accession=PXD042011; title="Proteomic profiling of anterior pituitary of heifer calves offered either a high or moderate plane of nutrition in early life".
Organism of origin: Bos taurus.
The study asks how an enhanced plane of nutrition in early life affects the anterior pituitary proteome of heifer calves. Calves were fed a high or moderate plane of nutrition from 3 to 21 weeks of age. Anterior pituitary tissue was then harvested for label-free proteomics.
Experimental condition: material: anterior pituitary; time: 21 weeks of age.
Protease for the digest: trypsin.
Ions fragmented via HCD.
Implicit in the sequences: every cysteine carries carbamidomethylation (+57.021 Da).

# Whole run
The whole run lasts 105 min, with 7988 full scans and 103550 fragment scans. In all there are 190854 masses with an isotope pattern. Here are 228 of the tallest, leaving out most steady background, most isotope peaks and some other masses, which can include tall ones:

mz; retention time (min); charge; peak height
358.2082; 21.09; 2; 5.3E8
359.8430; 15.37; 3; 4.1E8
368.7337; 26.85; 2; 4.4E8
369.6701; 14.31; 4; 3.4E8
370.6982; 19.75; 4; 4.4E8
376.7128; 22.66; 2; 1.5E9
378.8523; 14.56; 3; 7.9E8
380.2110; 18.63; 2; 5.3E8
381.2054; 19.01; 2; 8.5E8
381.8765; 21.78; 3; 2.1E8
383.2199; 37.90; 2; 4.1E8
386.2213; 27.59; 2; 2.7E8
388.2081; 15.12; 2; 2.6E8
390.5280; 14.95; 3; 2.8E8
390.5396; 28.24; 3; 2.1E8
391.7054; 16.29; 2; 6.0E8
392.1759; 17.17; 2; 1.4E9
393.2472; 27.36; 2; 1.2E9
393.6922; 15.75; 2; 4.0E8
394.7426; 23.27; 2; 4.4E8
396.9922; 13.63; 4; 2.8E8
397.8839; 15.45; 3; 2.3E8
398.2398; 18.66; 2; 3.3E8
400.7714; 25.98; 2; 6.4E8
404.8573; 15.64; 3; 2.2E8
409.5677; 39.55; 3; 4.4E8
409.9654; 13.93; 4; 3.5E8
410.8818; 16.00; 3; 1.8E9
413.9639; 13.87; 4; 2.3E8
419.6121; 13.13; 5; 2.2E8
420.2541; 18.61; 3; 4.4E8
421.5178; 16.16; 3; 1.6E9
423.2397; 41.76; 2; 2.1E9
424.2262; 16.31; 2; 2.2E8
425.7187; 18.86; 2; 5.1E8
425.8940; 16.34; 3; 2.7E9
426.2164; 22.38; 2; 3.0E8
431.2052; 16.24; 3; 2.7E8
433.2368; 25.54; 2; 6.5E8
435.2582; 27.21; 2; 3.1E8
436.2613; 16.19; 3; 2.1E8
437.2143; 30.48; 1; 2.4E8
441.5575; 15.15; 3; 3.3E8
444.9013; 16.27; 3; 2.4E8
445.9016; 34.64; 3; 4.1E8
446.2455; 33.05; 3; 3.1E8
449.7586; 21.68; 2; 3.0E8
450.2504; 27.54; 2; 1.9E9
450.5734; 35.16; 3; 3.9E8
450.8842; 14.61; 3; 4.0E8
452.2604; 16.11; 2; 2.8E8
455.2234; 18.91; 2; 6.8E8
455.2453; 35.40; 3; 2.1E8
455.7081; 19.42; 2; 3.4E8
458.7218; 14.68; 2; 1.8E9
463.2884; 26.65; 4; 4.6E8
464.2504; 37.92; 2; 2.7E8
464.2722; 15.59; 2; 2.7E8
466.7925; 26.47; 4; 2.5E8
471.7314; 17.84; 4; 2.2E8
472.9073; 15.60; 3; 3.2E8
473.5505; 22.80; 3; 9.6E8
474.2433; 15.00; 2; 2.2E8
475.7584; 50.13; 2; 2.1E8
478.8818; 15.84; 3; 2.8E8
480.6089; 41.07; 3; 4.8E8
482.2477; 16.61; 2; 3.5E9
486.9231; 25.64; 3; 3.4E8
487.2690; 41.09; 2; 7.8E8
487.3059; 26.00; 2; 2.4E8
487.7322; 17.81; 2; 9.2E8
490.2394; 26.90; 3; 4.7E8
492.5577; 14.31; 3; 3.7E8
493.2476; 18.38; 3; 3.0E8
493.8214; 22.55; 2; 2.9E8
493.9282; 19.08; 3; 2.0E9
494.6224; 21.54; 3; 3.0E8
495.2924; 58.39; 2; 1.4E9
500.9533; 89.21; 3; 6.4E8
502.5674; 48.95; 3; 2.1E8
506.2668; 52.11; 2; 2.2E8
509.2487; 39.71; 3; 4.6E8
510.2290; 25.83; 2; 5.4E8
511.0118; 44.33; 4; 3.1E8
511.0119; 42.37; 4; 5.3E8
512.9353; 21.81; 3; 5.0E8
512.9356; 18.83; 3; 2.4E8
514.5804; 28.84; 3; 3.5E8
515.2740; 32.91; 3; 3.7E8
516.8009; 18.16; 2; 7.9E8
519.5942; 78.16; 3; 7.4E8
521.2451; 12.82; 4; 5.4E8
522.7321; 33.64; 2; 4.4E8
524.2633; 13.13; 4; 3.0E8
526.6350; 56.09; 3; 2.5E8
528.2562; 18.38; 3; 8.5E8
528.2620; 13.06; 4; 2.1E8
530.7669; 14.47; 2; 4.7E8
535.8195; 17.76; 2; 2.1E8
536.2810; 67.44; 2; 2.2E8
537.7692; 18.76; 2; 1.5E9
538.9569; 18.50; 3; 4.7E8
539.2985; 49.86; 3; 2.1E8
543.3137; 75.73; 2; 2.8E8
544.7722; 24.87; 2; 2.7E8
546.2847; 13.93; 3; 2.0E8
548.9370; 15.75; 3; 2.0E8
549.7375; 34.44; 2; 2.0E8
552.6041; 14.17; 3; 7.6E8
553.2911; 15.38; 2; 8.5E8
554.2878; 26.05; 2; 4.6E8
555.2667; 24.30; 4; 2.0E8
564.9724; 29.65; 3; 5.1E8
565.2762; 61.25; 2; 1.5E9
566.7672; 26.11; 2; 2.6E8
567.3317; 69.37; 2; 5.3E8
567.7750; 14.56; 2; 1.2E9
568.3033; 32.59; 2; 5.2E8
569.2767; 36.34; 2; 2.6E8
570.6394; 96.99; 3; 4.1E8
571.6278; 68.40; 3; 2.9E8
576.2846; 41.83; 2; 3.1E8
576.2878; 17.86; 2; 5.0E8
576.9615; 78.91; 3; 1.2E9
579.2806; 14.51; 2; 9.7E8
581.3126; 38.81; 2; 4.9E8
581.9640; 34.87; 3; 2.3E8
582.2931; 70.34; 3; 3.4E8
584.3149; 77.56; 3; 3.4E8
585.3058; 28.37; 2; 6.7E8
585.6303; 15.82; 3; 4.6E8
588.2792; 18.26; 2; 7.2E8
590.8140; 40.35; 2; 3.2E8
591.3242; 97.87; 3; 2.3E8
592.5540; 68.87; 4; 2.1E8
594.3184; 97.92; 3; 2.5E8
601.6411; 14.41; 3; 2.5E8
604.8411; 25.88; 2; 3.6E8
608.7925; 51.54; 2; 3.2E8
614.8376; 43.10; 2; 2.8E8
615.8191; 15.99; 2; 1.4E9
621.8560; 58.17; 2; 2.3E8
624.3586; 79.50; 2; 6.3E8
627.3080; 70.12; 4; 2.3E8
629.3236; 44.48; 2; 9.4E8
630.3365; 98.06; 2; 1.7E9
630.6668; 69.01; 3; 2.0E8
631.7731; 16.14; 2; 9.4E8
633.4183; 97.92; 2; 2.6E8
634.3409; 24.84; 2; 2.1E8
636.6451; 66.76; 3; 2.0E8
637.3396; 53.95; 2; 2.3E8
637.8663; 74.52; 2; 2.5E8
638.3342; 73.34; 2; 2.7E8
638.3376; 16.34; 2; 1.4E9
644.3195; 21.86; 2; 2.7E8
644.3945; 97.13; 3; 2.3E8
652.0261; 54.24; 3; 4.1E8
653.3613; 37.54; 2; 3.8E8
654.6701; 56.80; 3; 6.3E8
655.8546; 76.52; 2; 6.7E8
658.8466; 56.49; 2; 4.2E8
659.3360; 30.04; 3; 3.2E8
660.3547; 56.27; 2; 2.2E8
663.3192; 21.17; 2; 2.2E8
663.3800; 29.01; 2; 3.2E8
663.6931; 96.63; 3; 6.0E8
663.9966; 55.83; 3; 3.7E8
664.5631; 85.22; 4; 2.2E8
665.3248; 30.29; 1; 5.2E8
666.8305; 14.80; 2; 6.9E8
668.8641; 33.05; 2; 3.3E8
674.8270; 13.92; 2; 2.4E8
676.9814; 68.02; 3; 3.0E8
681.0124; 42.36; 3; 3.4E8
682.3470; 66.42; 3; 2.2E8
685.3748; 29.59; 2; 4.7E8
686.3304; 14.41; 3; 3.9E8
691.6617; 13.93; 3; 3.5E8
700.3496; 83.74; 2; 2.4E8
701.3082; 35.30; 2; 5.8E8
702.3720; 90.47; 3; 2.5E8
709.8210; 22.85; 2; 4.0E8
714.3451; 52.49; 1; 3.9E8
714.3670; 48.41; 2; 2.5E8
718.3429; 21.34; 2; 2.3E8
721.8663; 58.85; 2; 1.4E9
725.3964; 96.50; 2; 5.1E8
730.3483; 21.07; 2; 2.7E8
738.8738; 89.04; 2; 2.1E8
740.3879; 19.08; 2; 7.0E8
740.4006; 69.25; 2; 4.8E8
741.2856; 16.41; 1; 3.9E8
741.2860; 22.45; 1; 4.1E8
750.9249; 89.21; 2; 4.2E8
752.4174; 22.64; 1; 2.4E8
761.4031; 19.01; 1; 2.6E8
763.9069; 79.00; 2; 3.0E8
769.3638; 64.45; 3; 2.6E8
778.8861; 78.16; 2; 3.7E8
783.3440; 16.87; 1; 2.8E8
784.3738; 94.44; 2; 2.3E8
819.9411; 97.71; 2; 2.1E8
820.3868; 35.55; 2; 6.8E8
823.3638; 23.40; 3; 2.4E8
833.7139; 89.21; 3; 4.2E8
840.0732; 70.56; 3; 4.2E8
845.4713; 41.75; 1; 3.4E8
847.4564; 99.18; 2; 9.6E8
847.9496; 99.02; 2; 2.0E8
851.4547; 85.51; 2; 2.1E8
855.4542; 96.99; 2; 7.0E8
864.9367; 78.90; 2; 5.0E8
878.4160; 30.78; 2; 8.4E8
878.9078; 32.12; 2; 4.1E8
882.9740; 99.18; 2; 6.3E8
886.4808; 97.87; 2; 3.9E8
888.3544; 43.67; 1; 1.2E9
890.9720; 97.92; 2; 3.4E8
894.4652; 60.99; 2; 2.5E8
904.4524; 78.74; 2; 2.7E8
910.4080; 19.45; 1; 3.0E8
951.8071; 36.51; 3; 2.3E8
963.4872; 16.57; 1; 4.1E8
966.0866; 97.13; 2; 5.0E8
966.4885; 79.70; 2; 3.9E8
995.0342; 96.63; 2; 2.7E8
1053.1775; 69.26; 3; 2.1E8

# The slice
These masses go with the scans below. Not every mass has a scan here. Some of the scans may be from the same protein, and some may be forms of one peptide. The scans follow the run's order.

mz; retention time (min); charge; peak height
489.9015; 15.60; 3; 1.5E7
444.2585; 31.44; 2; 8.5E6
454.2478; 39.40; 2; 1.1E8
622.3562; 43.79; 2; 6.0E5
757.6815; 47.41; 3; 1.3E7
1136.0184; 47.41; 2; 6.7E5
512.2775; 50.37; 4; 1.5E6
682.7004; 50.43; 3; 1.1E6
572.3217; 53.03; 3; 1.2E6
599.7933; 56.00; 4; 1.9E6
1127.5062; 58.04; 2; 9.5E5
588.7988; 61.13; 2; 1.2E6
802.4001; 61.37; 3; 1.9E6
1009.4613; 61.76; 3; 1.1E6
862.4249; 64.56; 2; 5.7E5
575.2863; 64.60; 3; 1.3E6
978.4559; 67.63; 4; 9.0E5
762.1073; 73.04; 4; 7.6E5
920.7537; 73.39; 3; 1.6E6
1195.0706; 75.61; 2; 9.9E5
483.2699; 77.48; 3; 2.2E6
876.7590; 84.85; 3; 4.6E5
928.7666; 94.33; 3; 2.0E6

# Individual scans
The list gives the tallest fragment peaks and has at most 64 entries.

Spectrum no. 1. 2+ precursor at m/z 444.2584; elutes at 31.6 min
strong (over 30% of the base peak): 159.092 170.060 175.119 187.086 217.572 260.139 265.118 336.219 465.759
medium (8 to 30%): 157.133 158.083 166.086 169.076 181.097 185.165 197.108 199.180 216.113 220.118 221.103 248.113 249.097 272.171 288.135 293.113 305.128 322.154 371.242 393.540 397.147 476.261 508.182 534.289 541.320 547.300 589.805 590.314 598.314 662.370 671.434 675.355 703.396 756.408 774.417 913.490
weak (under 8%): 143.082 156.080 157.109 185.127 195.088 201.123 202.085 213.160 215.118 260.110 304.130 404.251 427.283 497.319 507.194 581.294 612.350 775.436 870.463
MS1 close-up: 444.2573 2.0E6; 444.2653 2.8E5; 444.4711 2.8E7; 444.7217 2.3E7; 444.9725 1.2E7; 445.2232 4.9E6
Suggested sequence: LVQAPGFR (prob. 0.98)
Explained peaks: 157.109 is y1-H2O; 175.119 is y1; 185.165 is a2; 213.160 is b2; 476.261 is y4; 547.300 is y5; 675.355 is y6; 774.417 is y7

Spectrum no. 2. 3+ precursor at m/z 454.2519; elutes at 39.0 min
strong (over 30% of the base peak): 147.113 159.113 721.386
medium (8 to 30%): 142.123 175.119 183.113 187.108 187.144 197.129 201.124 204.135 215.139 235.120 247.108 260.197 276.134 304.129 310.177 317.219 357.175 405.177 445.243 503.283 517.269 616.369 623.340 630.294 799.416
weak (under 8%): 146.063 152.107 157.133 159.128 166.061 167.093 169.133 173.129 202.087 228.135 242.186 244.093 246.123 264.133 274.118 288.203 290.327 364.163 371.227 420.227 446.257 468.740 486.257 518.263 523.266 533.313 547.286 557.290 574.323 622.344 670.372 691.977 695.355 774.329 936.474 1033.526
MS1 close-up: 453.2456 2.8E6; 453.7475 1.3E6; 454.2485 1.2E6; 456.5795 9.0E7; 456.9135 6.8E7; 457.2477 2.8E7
Suggested sequence: LTLPHEHLCLK (prob. 0.99)
Explained peaks: 147.113 is y1; 187.144 is a2; 197.129 is b2-H2O; 215.139 is b2; 242.186 is y2-H2O; 260.197 is y2; 364.163 is internal PHE; 420.227 is y3; 468.740 is y7^2; 517.269 is y8^2; 533.313 is y4; 670.372 is y5; 799.416 is y6; 936.474 is y7; 1033.526 is y8

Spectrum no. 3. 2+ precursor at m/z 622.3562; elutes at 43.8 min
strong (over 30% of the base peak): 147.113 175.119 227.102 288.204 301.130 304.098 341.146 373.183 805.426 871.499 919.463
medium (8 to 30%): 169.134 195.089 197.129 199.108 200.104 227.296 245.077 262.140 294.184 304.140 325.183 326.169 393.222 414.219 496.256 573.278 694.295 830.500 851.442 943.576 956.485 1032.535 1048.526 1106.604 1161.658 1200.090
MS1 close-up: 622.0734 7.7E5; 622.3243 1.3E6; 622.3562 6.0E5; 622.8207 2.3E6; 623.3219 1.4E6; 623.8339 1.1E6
Suggested sequence: YHILQESLIK (prob. 0.50)
Explained peaks: 147.113 is y1; 301.130 is b2; 414.219 is b3; 830.500 is y7; 943.576 is y8

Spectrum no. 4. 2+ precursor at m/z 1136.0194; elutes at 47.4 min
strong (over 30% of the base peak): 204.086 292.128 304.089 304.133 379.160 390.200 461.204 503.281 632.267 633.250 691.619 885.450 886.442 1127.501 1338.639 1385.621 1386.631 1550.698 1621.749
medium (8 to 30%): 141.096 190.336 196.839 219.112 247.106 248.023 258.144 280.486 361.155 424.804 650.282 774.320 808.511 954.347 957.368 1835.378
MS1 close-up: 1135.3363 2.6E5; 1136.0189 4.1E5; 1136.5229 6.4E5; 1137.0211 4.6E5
Suggested sequence: QYSVGDAPDYDRSQWLNEK (prob. 0.90)
Explained peaks: 258.144 is y2-H2O; 292.128 is b2; 361.155 is b3-H2O; 379.160 is b3; 390.200 is y3; 461.204 is b4-NH3; 503.281 is y4; 632.267 is b6-H2O; 633.250 is b6-NH3; 650.282 is b6; 886.442 is y7-H2O; 1127.501 is parent-NH3^2; 1338.639 is y10; 1550.698 is y12; 1621.749 is y13

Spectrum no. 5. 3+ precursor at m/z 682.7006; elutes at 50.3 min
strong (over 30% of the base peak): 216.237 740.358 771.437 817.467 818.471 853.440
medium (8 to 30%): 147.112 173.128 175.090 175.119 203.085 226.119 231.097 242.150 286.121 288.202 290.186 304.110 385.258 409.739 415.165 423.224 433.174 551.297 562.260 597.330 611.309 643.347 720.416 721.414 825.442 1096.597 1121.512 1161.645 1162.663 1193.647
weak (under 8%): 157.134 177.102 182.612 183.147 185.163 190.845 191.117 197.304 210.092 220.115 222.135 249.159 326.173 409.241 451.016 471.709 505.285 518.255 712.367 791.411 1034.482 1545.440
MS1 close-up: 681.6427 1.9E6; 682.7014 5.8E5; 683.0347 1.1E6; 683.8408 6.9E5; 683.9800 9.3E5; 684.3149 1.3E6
Suggested sequence: RVPEEELPPLDPEEIRK (prob. 0.90)
Explained peaks: 147.112 is y1; 326.173 is internal VPE; 423.224 is internal PPLD; 597.330 is y10^2; 611.309 is b5; 740.358 is b6; 771.437 is y6; 825.442 is a7; 853.440 is b7; 1096.597 is y9; 1193.647 is y10

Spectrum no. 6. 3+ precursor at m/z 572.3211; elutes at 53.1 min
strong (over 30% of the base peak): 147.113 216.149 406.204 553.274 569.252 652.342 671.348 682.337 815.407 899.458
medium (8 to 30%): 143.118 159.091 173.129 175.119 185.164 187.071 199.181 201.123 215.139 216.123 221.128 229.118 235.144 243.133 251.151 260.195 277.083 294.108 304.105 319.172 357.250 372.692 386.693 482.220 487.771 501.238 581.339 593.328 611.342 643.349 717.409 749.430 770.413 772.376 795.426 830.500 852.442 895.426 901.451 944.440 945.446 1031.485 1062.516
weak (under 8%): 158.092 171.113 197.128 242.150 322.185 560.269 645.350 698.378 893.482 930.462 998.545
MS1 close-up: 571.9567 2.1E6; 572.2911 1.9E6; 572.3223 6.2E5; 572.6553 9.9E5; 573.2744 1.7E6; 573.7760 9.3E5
Suggested sequence: SIDRYHILQESLIK (prob. 0.90)
Explained peaks: 147.113 is y1; 173.129 is a2; 201.123 is b2; 260.195 is y2; 386.693 is b6^2; 717.409 is y6; 772.376 is b6; 830.500 is y7; 998.545 is b8

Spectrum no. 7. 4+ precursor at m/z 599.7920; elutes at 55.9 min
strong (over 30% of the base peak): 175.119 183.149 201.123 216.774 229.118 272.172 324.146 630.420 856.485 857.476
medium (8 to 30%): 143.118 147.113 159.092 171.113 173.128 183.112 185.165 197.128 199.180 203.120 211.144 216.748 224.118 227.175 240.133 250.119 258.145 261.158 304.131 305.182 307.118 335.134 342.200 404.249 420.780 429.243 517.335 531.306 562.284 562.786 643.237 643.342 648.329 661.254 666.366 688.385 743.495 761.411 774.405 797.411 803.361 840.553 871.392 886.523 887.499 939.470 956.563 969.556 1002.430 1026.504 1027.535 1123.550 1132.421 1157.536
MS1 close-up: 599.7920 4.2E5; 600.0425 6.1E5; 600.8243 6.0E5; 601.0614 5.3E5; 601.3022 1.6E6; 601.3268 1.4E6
Suggested sequence: FHDSSSPLMVTAPSAEAHWAVR (prob. 0.90)
Explained peaks: 159.092 is imm W; 175.119 is y1; 531.306 is y4; 562.284 is y10^2; 562.786 is y10^2+i; 643.237 is b6-H2O; 648.329 is y12^2; 661.254 is b6; 871.392 is b8; 939.470 is y8; 1002.430 is b9; 1026.504 is y9; 1123.550 is y10

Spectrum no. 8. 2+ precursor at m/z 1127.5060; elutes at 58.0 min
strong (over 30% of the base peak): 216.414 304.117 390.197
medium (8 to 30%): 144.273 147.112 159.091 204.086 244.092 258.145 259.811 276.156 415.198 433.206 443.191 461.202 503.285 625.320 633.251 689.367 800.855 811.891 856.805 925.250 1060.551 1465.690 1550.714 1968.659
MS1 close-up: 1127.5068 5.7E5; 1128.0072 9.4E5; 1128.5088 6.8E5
Compared with scan 4, this peptide measures about 17.03 Da lighter. Recurring here: scan 4's y3, y4 and y12. Shifted by that mass: that scan's b6 to 633.251.
Suggested sequence: [Gln->pyro-Glu]-QYSVGDAPDYDRSQWLNEK (prob. 0.99)
Explained peaks: 147.112 is y1; 159.091 is imm W; 244.092 is internal NE; 258.145 is y2-H2O; 276.156 is y2; 390.197 is y3; 433.206 is a4; 443.191 is b4-H2O; 461.202 is b4; 503.285 is y4; 633.251 is b6; 689.367 is y5; 1060.551 is y8; 1550.714 is y12

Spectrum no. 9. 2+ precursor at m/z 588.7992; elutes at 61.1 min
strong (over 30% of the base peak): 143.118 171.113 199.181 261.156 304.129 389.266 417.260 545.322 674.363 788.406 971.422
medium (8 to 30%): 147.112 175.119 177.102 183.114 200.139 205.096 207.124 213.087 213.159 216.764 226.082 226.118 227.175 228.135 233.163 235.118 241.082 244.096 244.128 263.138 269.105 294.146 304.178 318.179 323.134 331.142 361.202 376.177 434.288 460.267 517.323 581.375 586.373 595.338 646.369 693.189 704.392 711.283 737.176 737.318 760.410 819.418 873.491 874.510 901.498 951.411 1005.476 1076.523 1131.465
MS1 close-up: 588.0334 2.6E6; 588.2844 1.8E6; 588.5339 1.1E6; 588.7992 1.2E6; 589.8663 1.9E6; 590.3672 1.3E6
Suggested sequence: unassigned

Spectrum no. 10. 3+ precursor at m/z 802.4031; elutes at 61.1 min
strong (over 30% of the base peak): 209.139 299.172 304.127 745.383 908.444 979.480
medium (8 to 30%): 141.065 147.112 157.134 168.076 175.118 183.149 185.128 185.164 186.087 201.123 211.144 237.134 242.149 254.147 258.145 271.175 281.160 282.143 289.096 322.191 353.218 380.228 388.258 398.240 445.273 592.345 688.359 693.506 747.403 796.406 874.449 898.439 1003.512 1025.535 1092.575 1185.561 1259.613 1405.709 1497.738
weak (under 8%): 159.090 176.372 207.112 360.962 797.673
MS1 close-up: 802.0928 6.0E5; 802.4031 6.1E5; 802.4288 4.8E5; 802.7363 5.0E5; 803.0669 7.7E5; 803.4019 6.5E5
Suggested sequence: ALSAVHTPTFCQLAYGQDGQLK (prob. 0.99)
Explained peaks: 147.112 is y1; 157.134 is a2; 185.128 is b2; 254.147 is b3-H2O; 258.145 is internal SAV; 281.160 is b6-H2O^2; 299.172 is internal GQL; 388.258 is y3; 445.273 is y4; 688.359 is y6; 745.383 is y7; 796.406 is parent-H2O^3; 908.444 is y8; 979.480 is y9; 1025.535 is b10; 1092.575 is y10; 1185.561 is b11; 1497.738 is b14

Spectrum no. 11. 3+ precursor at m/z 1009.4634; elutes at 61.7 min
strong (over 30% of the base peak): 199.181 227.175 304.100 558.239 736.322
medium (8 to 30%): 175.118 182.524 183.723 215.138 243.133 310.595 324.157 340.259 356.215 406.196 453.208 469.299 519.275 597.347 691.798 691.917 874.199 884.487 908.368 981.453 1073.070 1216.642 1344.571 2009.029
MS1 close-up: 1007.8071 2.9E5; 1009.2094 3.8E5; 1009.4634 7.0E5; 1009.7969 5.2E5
Suggested sequence: LLLEYTDTNYEERQYSVGDAPDYDR at M+1 (prob. 0.90)
Explained peaks: 175.118 is y1; 199.181 is a2; 215.138 is internal LE-CO; 227.175 is b2; 243.133 is internal LE; 340.259 is b3; 356.215 is internal LLE; 406.196 is internal LEY; 453.208 is y3; 469.299 is b4; 736.322 is y6; 908.368 is y8

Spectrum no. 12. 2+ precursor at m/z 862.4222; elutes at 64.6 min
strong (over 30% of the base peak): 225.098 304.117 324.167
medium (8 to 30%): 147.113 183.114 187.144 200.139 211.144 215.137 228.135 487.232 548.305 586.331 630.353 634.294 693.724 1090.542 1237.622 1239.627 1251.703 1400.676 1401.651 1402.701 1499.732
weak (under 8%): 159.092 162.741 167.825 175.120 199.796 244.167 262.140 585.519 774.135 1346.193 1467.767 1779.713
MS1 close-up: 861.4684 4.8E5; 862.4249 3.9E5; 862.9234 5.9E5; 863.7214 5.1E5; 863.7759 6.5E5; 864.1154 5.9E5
Suggested sequence: SHVYFWNLEGGSLSK (prob. 0.90)
Explained peaks: 147.113 is y1; 159.092 is imm W; 200.139 is internal NL-CO; 225.098 is b2; 228.135 is internal NL; 324.167 is b3; 487.232 is b4; 548.305 is y6; 634.294 is b5; 1090.542 is y10; 1237.622 is y11; 1400.676 is y12; 1499.732 is y13

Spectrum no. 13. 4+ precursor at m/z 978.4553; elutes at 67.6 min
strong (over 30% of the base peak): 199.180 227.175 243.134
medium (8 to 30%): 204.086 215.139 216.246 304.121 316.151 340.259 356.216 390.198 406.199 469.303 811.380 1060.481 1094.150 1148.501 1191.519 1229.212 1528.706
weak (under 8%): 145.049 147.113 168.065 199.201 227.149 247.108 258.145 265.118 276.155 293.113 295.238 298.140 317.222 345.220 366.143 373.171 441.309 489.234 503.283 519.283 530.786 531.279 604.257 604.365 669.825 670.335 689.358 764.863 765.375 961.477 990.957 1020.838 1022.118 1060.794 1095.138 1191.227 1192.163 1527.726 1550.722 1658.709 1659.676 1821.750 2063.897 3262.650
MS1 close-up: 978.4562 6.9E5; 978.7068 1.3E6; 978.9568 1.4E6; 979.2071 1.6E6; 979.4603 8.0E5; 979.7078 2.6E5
Compared with scan 4, this peptide measures about 1639.77 Da heavier. Shared peaks include scan 4's y3, y4 and y12.
Suggested sequence: LLLEYTDTNYEERQYSVGDAPDYDRSQWLNEK (prob. 0.90)
Explained peaks: 147.113 is y1; 199.180 is a2; 215.139 is internal LE-CO; 227.175 is b2; 243.134 is internal LE; 247.108 is internal YT-H2O; 258.145 is y2-H2O; 265.118 is internal YT; 276.155 is y2; 293.113 is internal EY; 340.259 is b3; 356.216 is internal LLE; 373.171 is y3-NH3; 390.198 is y3; 406.199 is internal LEY; 441.309 is a4; 469.303 is b4; 503.283 is y4; 519.283 is internal LLEY; 669.825 is y10^2; 689.358 is y5; 811.380 is y13^2; 1550.722 is y12

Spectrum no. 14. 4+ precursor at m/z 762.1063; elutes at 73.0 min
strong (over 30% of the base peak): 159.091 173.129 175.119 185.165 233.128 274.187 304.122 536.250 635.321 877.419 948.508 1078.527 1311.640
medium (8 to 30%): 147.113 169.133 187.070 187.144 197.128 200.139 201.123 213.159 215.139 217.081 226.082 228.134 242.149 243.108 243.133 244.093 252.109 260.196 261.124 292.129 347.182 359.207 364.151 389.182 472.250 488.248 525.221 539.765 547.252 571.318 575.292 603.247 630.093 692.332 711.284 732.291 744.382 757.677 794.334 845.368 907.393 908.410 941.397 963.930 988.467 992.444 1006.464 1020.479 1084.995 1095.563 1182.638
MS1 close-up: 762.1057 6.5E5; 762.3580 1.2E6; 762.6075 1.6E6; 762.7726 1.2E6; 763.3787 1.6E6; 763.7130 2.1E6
Suggested sequence: HNLCGETEEEMIRVDILENQVM[Oxidation]DVR (prob. 0.99)
Explained peaks: 175.119 is y1; 252.109 is b2; 274.187 is y2; 347.182 is b3-H2O; 472.250 is y4-CH4SO; 525.221 is b4; 536.250 is y4; 571.318 is y5-CH4SO; 635.321 is y5; 711.284 is b6; 794.334 is b7-H2O; 877.419 is y7; 907.393 is b15^2; 941.397 is b8; 963.930 is b16^2; 988.467 is y8-H2O; 1006.464 is y8; 1020.479 is b17^2; 1084.995 is b18^2

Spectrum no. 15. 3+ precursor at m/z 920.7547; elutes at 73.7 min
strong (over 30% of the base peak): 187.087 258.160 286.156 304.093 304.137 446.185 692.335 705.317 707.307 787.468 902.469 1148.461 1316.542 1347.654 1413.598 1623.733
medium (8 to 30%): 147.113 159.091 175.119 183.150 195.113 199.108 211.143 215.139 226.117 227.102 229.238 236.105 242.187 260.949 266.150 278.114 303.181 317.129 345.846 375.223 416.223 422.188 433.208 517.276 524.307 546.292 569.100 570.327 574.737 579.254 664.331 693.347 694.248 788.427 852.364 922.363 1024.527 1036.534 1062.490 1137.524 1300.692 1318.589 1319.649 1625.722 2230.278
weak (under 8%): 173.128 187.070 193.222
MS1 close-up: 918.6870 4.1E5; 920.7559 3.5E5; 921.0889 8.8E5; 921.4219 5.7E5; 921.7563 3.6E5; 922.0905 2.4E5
Suggested sequence: VWCPESGAHIPLPPAPEGCPWSCR (prob. 0.90)
Explained peaks: 159.091 is imm W; 175.119 is y1; 183.150 is internal IP-CO; 187.070 is internal EG; 195.113 is internal PP; 199.108 is internal PE-CO; 211.143 is internal IP; 227.102 is internal PE; 258.160 is a2; 266.150 is internal PPA; 286.156 is b2; 422.188 is y3; 446.185 is b3; 574.737 is y9^2; 579.254 is internal PESGAH; 705.317 is y5; 707.307 is y12^2; 922.363 is y7; 1137.524 is b10; 1148.461 is y9; 1316.542 is y11; 1319.649 is a12; 1347.654 is b12; 1413.598 is y12; 1623.733 is y14

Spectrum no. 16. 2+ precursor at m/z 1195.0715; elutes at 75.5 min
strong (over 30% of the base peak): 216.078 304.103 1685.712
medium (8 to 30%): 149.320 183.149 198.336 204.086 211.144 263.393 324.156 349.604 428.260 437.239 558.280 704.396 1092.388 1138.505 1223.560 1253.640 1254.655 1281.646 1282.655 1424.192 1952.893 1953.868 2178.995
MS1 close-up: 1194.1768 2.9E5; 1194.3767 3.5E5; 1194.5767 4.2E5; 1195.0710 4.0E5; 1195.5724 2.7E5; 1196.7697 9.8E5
Suggested sequence: LPPEPGLPDSYGFEYPSDVGPR (prob. 0.60)
Explained peaks: 183.149 is a2; 211.144 is b2; 324.156 is internal PPE; 428.260 is y4; 437.239 is b4; 704.396 is b7; 1223.560 is y11; 1952.893 is y18; 2178.995 is y20

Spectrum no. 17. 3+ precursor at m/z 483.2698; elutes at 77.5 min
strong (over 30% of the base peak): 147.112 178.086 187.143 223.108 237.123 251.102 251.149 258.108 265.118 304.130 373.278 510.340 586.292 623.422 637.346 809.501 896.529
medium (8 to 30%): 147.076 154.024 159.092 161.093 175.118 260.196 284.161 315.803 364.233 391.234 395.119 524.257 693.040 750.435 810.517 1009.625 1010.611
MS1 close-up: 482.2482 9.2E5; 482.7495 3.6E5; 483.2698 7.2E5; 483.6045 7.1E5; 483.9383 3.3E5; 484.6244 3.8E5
Suggested sequence: YSSTLSWIHLLK (prob. 0.99)
Explained peaks: 147.112 is y1; 159.092 is imm W; 187.143 is y3^2; 223.108 is a2; 251.102 is b2; 251.149 is internal IH; 260.196 is y2; 364.233 is internal IHL; 373.278 is y3; 510.340 is y4; 524.257 is internal SWIH; 623.422 is y5; 809.501 is y6; 896.529 is y7; 1009.625 is y8

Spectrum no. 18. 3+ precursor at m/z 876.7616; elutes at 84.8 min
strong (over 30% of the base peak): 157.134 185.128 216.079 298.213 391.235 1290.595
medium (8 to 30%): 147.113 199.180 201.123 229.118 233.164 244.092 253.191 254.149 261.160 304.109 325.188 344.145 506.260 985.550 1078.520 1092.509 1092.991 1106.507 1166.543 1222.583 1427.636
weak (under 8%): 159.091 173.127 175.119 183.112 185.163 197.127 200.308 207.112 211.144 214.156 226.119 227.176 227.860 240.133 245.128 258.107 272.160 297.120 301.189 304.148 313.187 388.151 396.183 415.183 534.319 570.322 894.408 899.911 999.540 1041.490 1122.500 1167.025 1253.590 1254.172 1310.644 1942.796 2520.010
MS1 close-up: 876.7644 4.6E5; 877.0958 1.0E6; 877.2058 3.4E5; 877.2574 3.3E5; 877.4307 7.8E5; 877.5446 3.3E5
Suggested sequence: ALLFSNNAQELHPDPFQAEDPFK (prob. 0.90)
Explained peaks: 147.113 is y1; 157.134 is a2; 185.128 is b2; 199.180 is internal LL-CO; 227.176 is internal LL; 233.164 is internal LF-CO; 245.128 is internal PF; 258.107 is internal QE; 261.160 is internal LF; 298.213 is b3; 391.235 is y3; 506.260 is y4; 1078.520 is y9; 1092.509 is y19^2; 1222.583 is y21^2; 1290.595 is y11; 1427.636 is y12

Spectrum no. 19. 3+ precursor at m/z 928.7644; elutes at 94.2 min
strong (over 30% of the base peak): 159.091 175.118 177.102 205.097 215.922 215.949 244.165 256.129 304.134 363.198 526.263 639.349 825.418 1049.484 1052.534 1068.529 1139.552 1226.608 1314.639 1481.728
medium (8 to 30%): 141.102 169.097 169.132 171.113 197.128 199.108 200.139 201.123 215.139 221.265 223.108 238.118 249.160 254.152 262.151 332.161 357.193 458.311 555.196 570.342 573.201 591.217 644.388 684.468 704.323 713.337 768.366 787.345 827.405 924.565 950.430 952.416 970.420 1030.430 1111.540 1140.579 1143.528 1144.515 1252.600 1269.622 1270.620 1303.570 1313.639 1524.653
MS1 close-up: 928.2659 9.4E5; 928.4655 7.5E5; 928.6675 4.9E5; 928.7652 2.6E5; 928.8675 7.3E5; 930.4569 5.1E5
Suggested sequence: GSSGACAPVGWLCPASSSNLWLYTSR (prob. 0.99)
Explained peaks: 159.091 is imm W; 175.118 is y1; 238.118 is internal PAS-H2O; 256.129 is internal PAS; 262.151 is y2; 357.193 is internal GWL; 363.198 is y3; 526.263 is y4; 573.201 is b7-H2O; 591.217 is b7; 639.349 is y5; 713.337 is internal PVGWLC; 787.345 is b9; 825.418 is y6; 1030.430 is b11; 1052.534 is y8; 1143.528 is b12; 1226.608 is y10; 1303.570 is b13; 1313.639 is y11; 1314.639 is y11+i; 1481.728 is y13

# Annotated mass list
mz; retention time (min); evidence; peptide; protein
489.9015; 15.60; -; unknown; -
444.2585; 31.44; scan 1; LVQAPGFR; CELSR2
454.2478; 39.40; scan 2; LTLPHEHLCLK; CELSR2
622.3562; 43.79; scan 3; YHILQESLIK (only a guess); MTMR9, if the peptide is right
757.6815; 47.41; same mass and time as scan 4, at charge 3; QYSVGDAPDYDRSQWLNEK; GSTM1
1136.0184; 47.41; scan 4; QYSVGDAPDYDRSQWLNEK; GSTM1
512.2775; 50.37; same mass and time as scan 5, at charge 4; RVPEEELPPLDPEEIRK; RAVER1
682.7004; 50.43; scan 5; RVPEEELPPLDPEEIRK; RAVER1
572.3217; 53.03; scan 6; SIDRYHILQESLIK; MTMR9
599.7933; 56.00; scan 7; FHDSSSPLMVTAPSAEAHWAVR; EPS15L1
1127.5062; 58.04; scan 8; [Gln->pyro-Glu]-QYSVGDAPDYDRSQWLNEK; GSTM1
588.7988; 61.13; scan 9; unknown; -
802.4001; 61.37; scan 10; ALSAVHTPTFCQLAYGQDGQLK; RAVER1
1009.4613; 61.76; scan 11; LLLEYTDTNYEERQYSVGDAPDYDR at M+1; GSTM1
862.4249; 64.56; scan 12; SHVYFWNLEGGSLSK; EML2
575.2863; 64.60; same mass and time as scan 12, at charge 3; SHVYFWNLEGGSLSK; EML2
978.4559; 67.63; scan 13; LLLEYTDTNYEERQYSVGDAPDYDRSQWLNEK; GSTM1
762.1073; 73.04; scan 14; HNLCGETEEEMIRVDILENQVM[Oxidation]DVR; GSTM1
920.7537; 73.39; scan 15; VWCPESGAHIPLPPAPEGCPWSCR; CELSR2
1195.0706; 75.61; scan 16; LPPEPGLPDSYGFEYPSDVGPR (uncertain); RAVER1, if the peptide is right
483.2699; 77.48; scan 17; YSSTLSWIHLLK; TBC1D23
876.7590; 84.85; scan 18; ALLFSNNAQELHPDPFQAEDPFK; EPS15L1
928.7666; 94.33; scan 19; GSSGACAPVGWLCPASSSNLWLYTSR; CELSR2

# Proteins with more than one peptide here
- Scans 1, 2, 15 and 19: 4 peptides of Cadherin EGF LAG seven-pass G-type receptor 2 (CELSR2, G3MXZ5). These scans cover residues 43-68, 89-112, 126-136 and 147-154 of its 3013 residues.
- Scans 4, 8, 11, 13 and 14: 4 peptides of Glutathione S-transferase Mu 1 (GSTM1, Q9N0V4). These scans cover residues 19-50 and 84-108 of its 218 residues.
- Scans 5 and 10: 2 peptides of Ribonucleoprotein PTB-binding 1 (RAVER1, A0A3Q1MGH1). These scans cover residues 47-63 and 258-279 of its 772 residues. Scan 16 may belong here too.
- Scans 7 and 18: 2 peptides of Epidermal growth factor receptor substrate 15-like 1 (EPS15L1, A0A3Q1MMI6). These scans cover residues 185-206 and 687-709 of its 992 residues.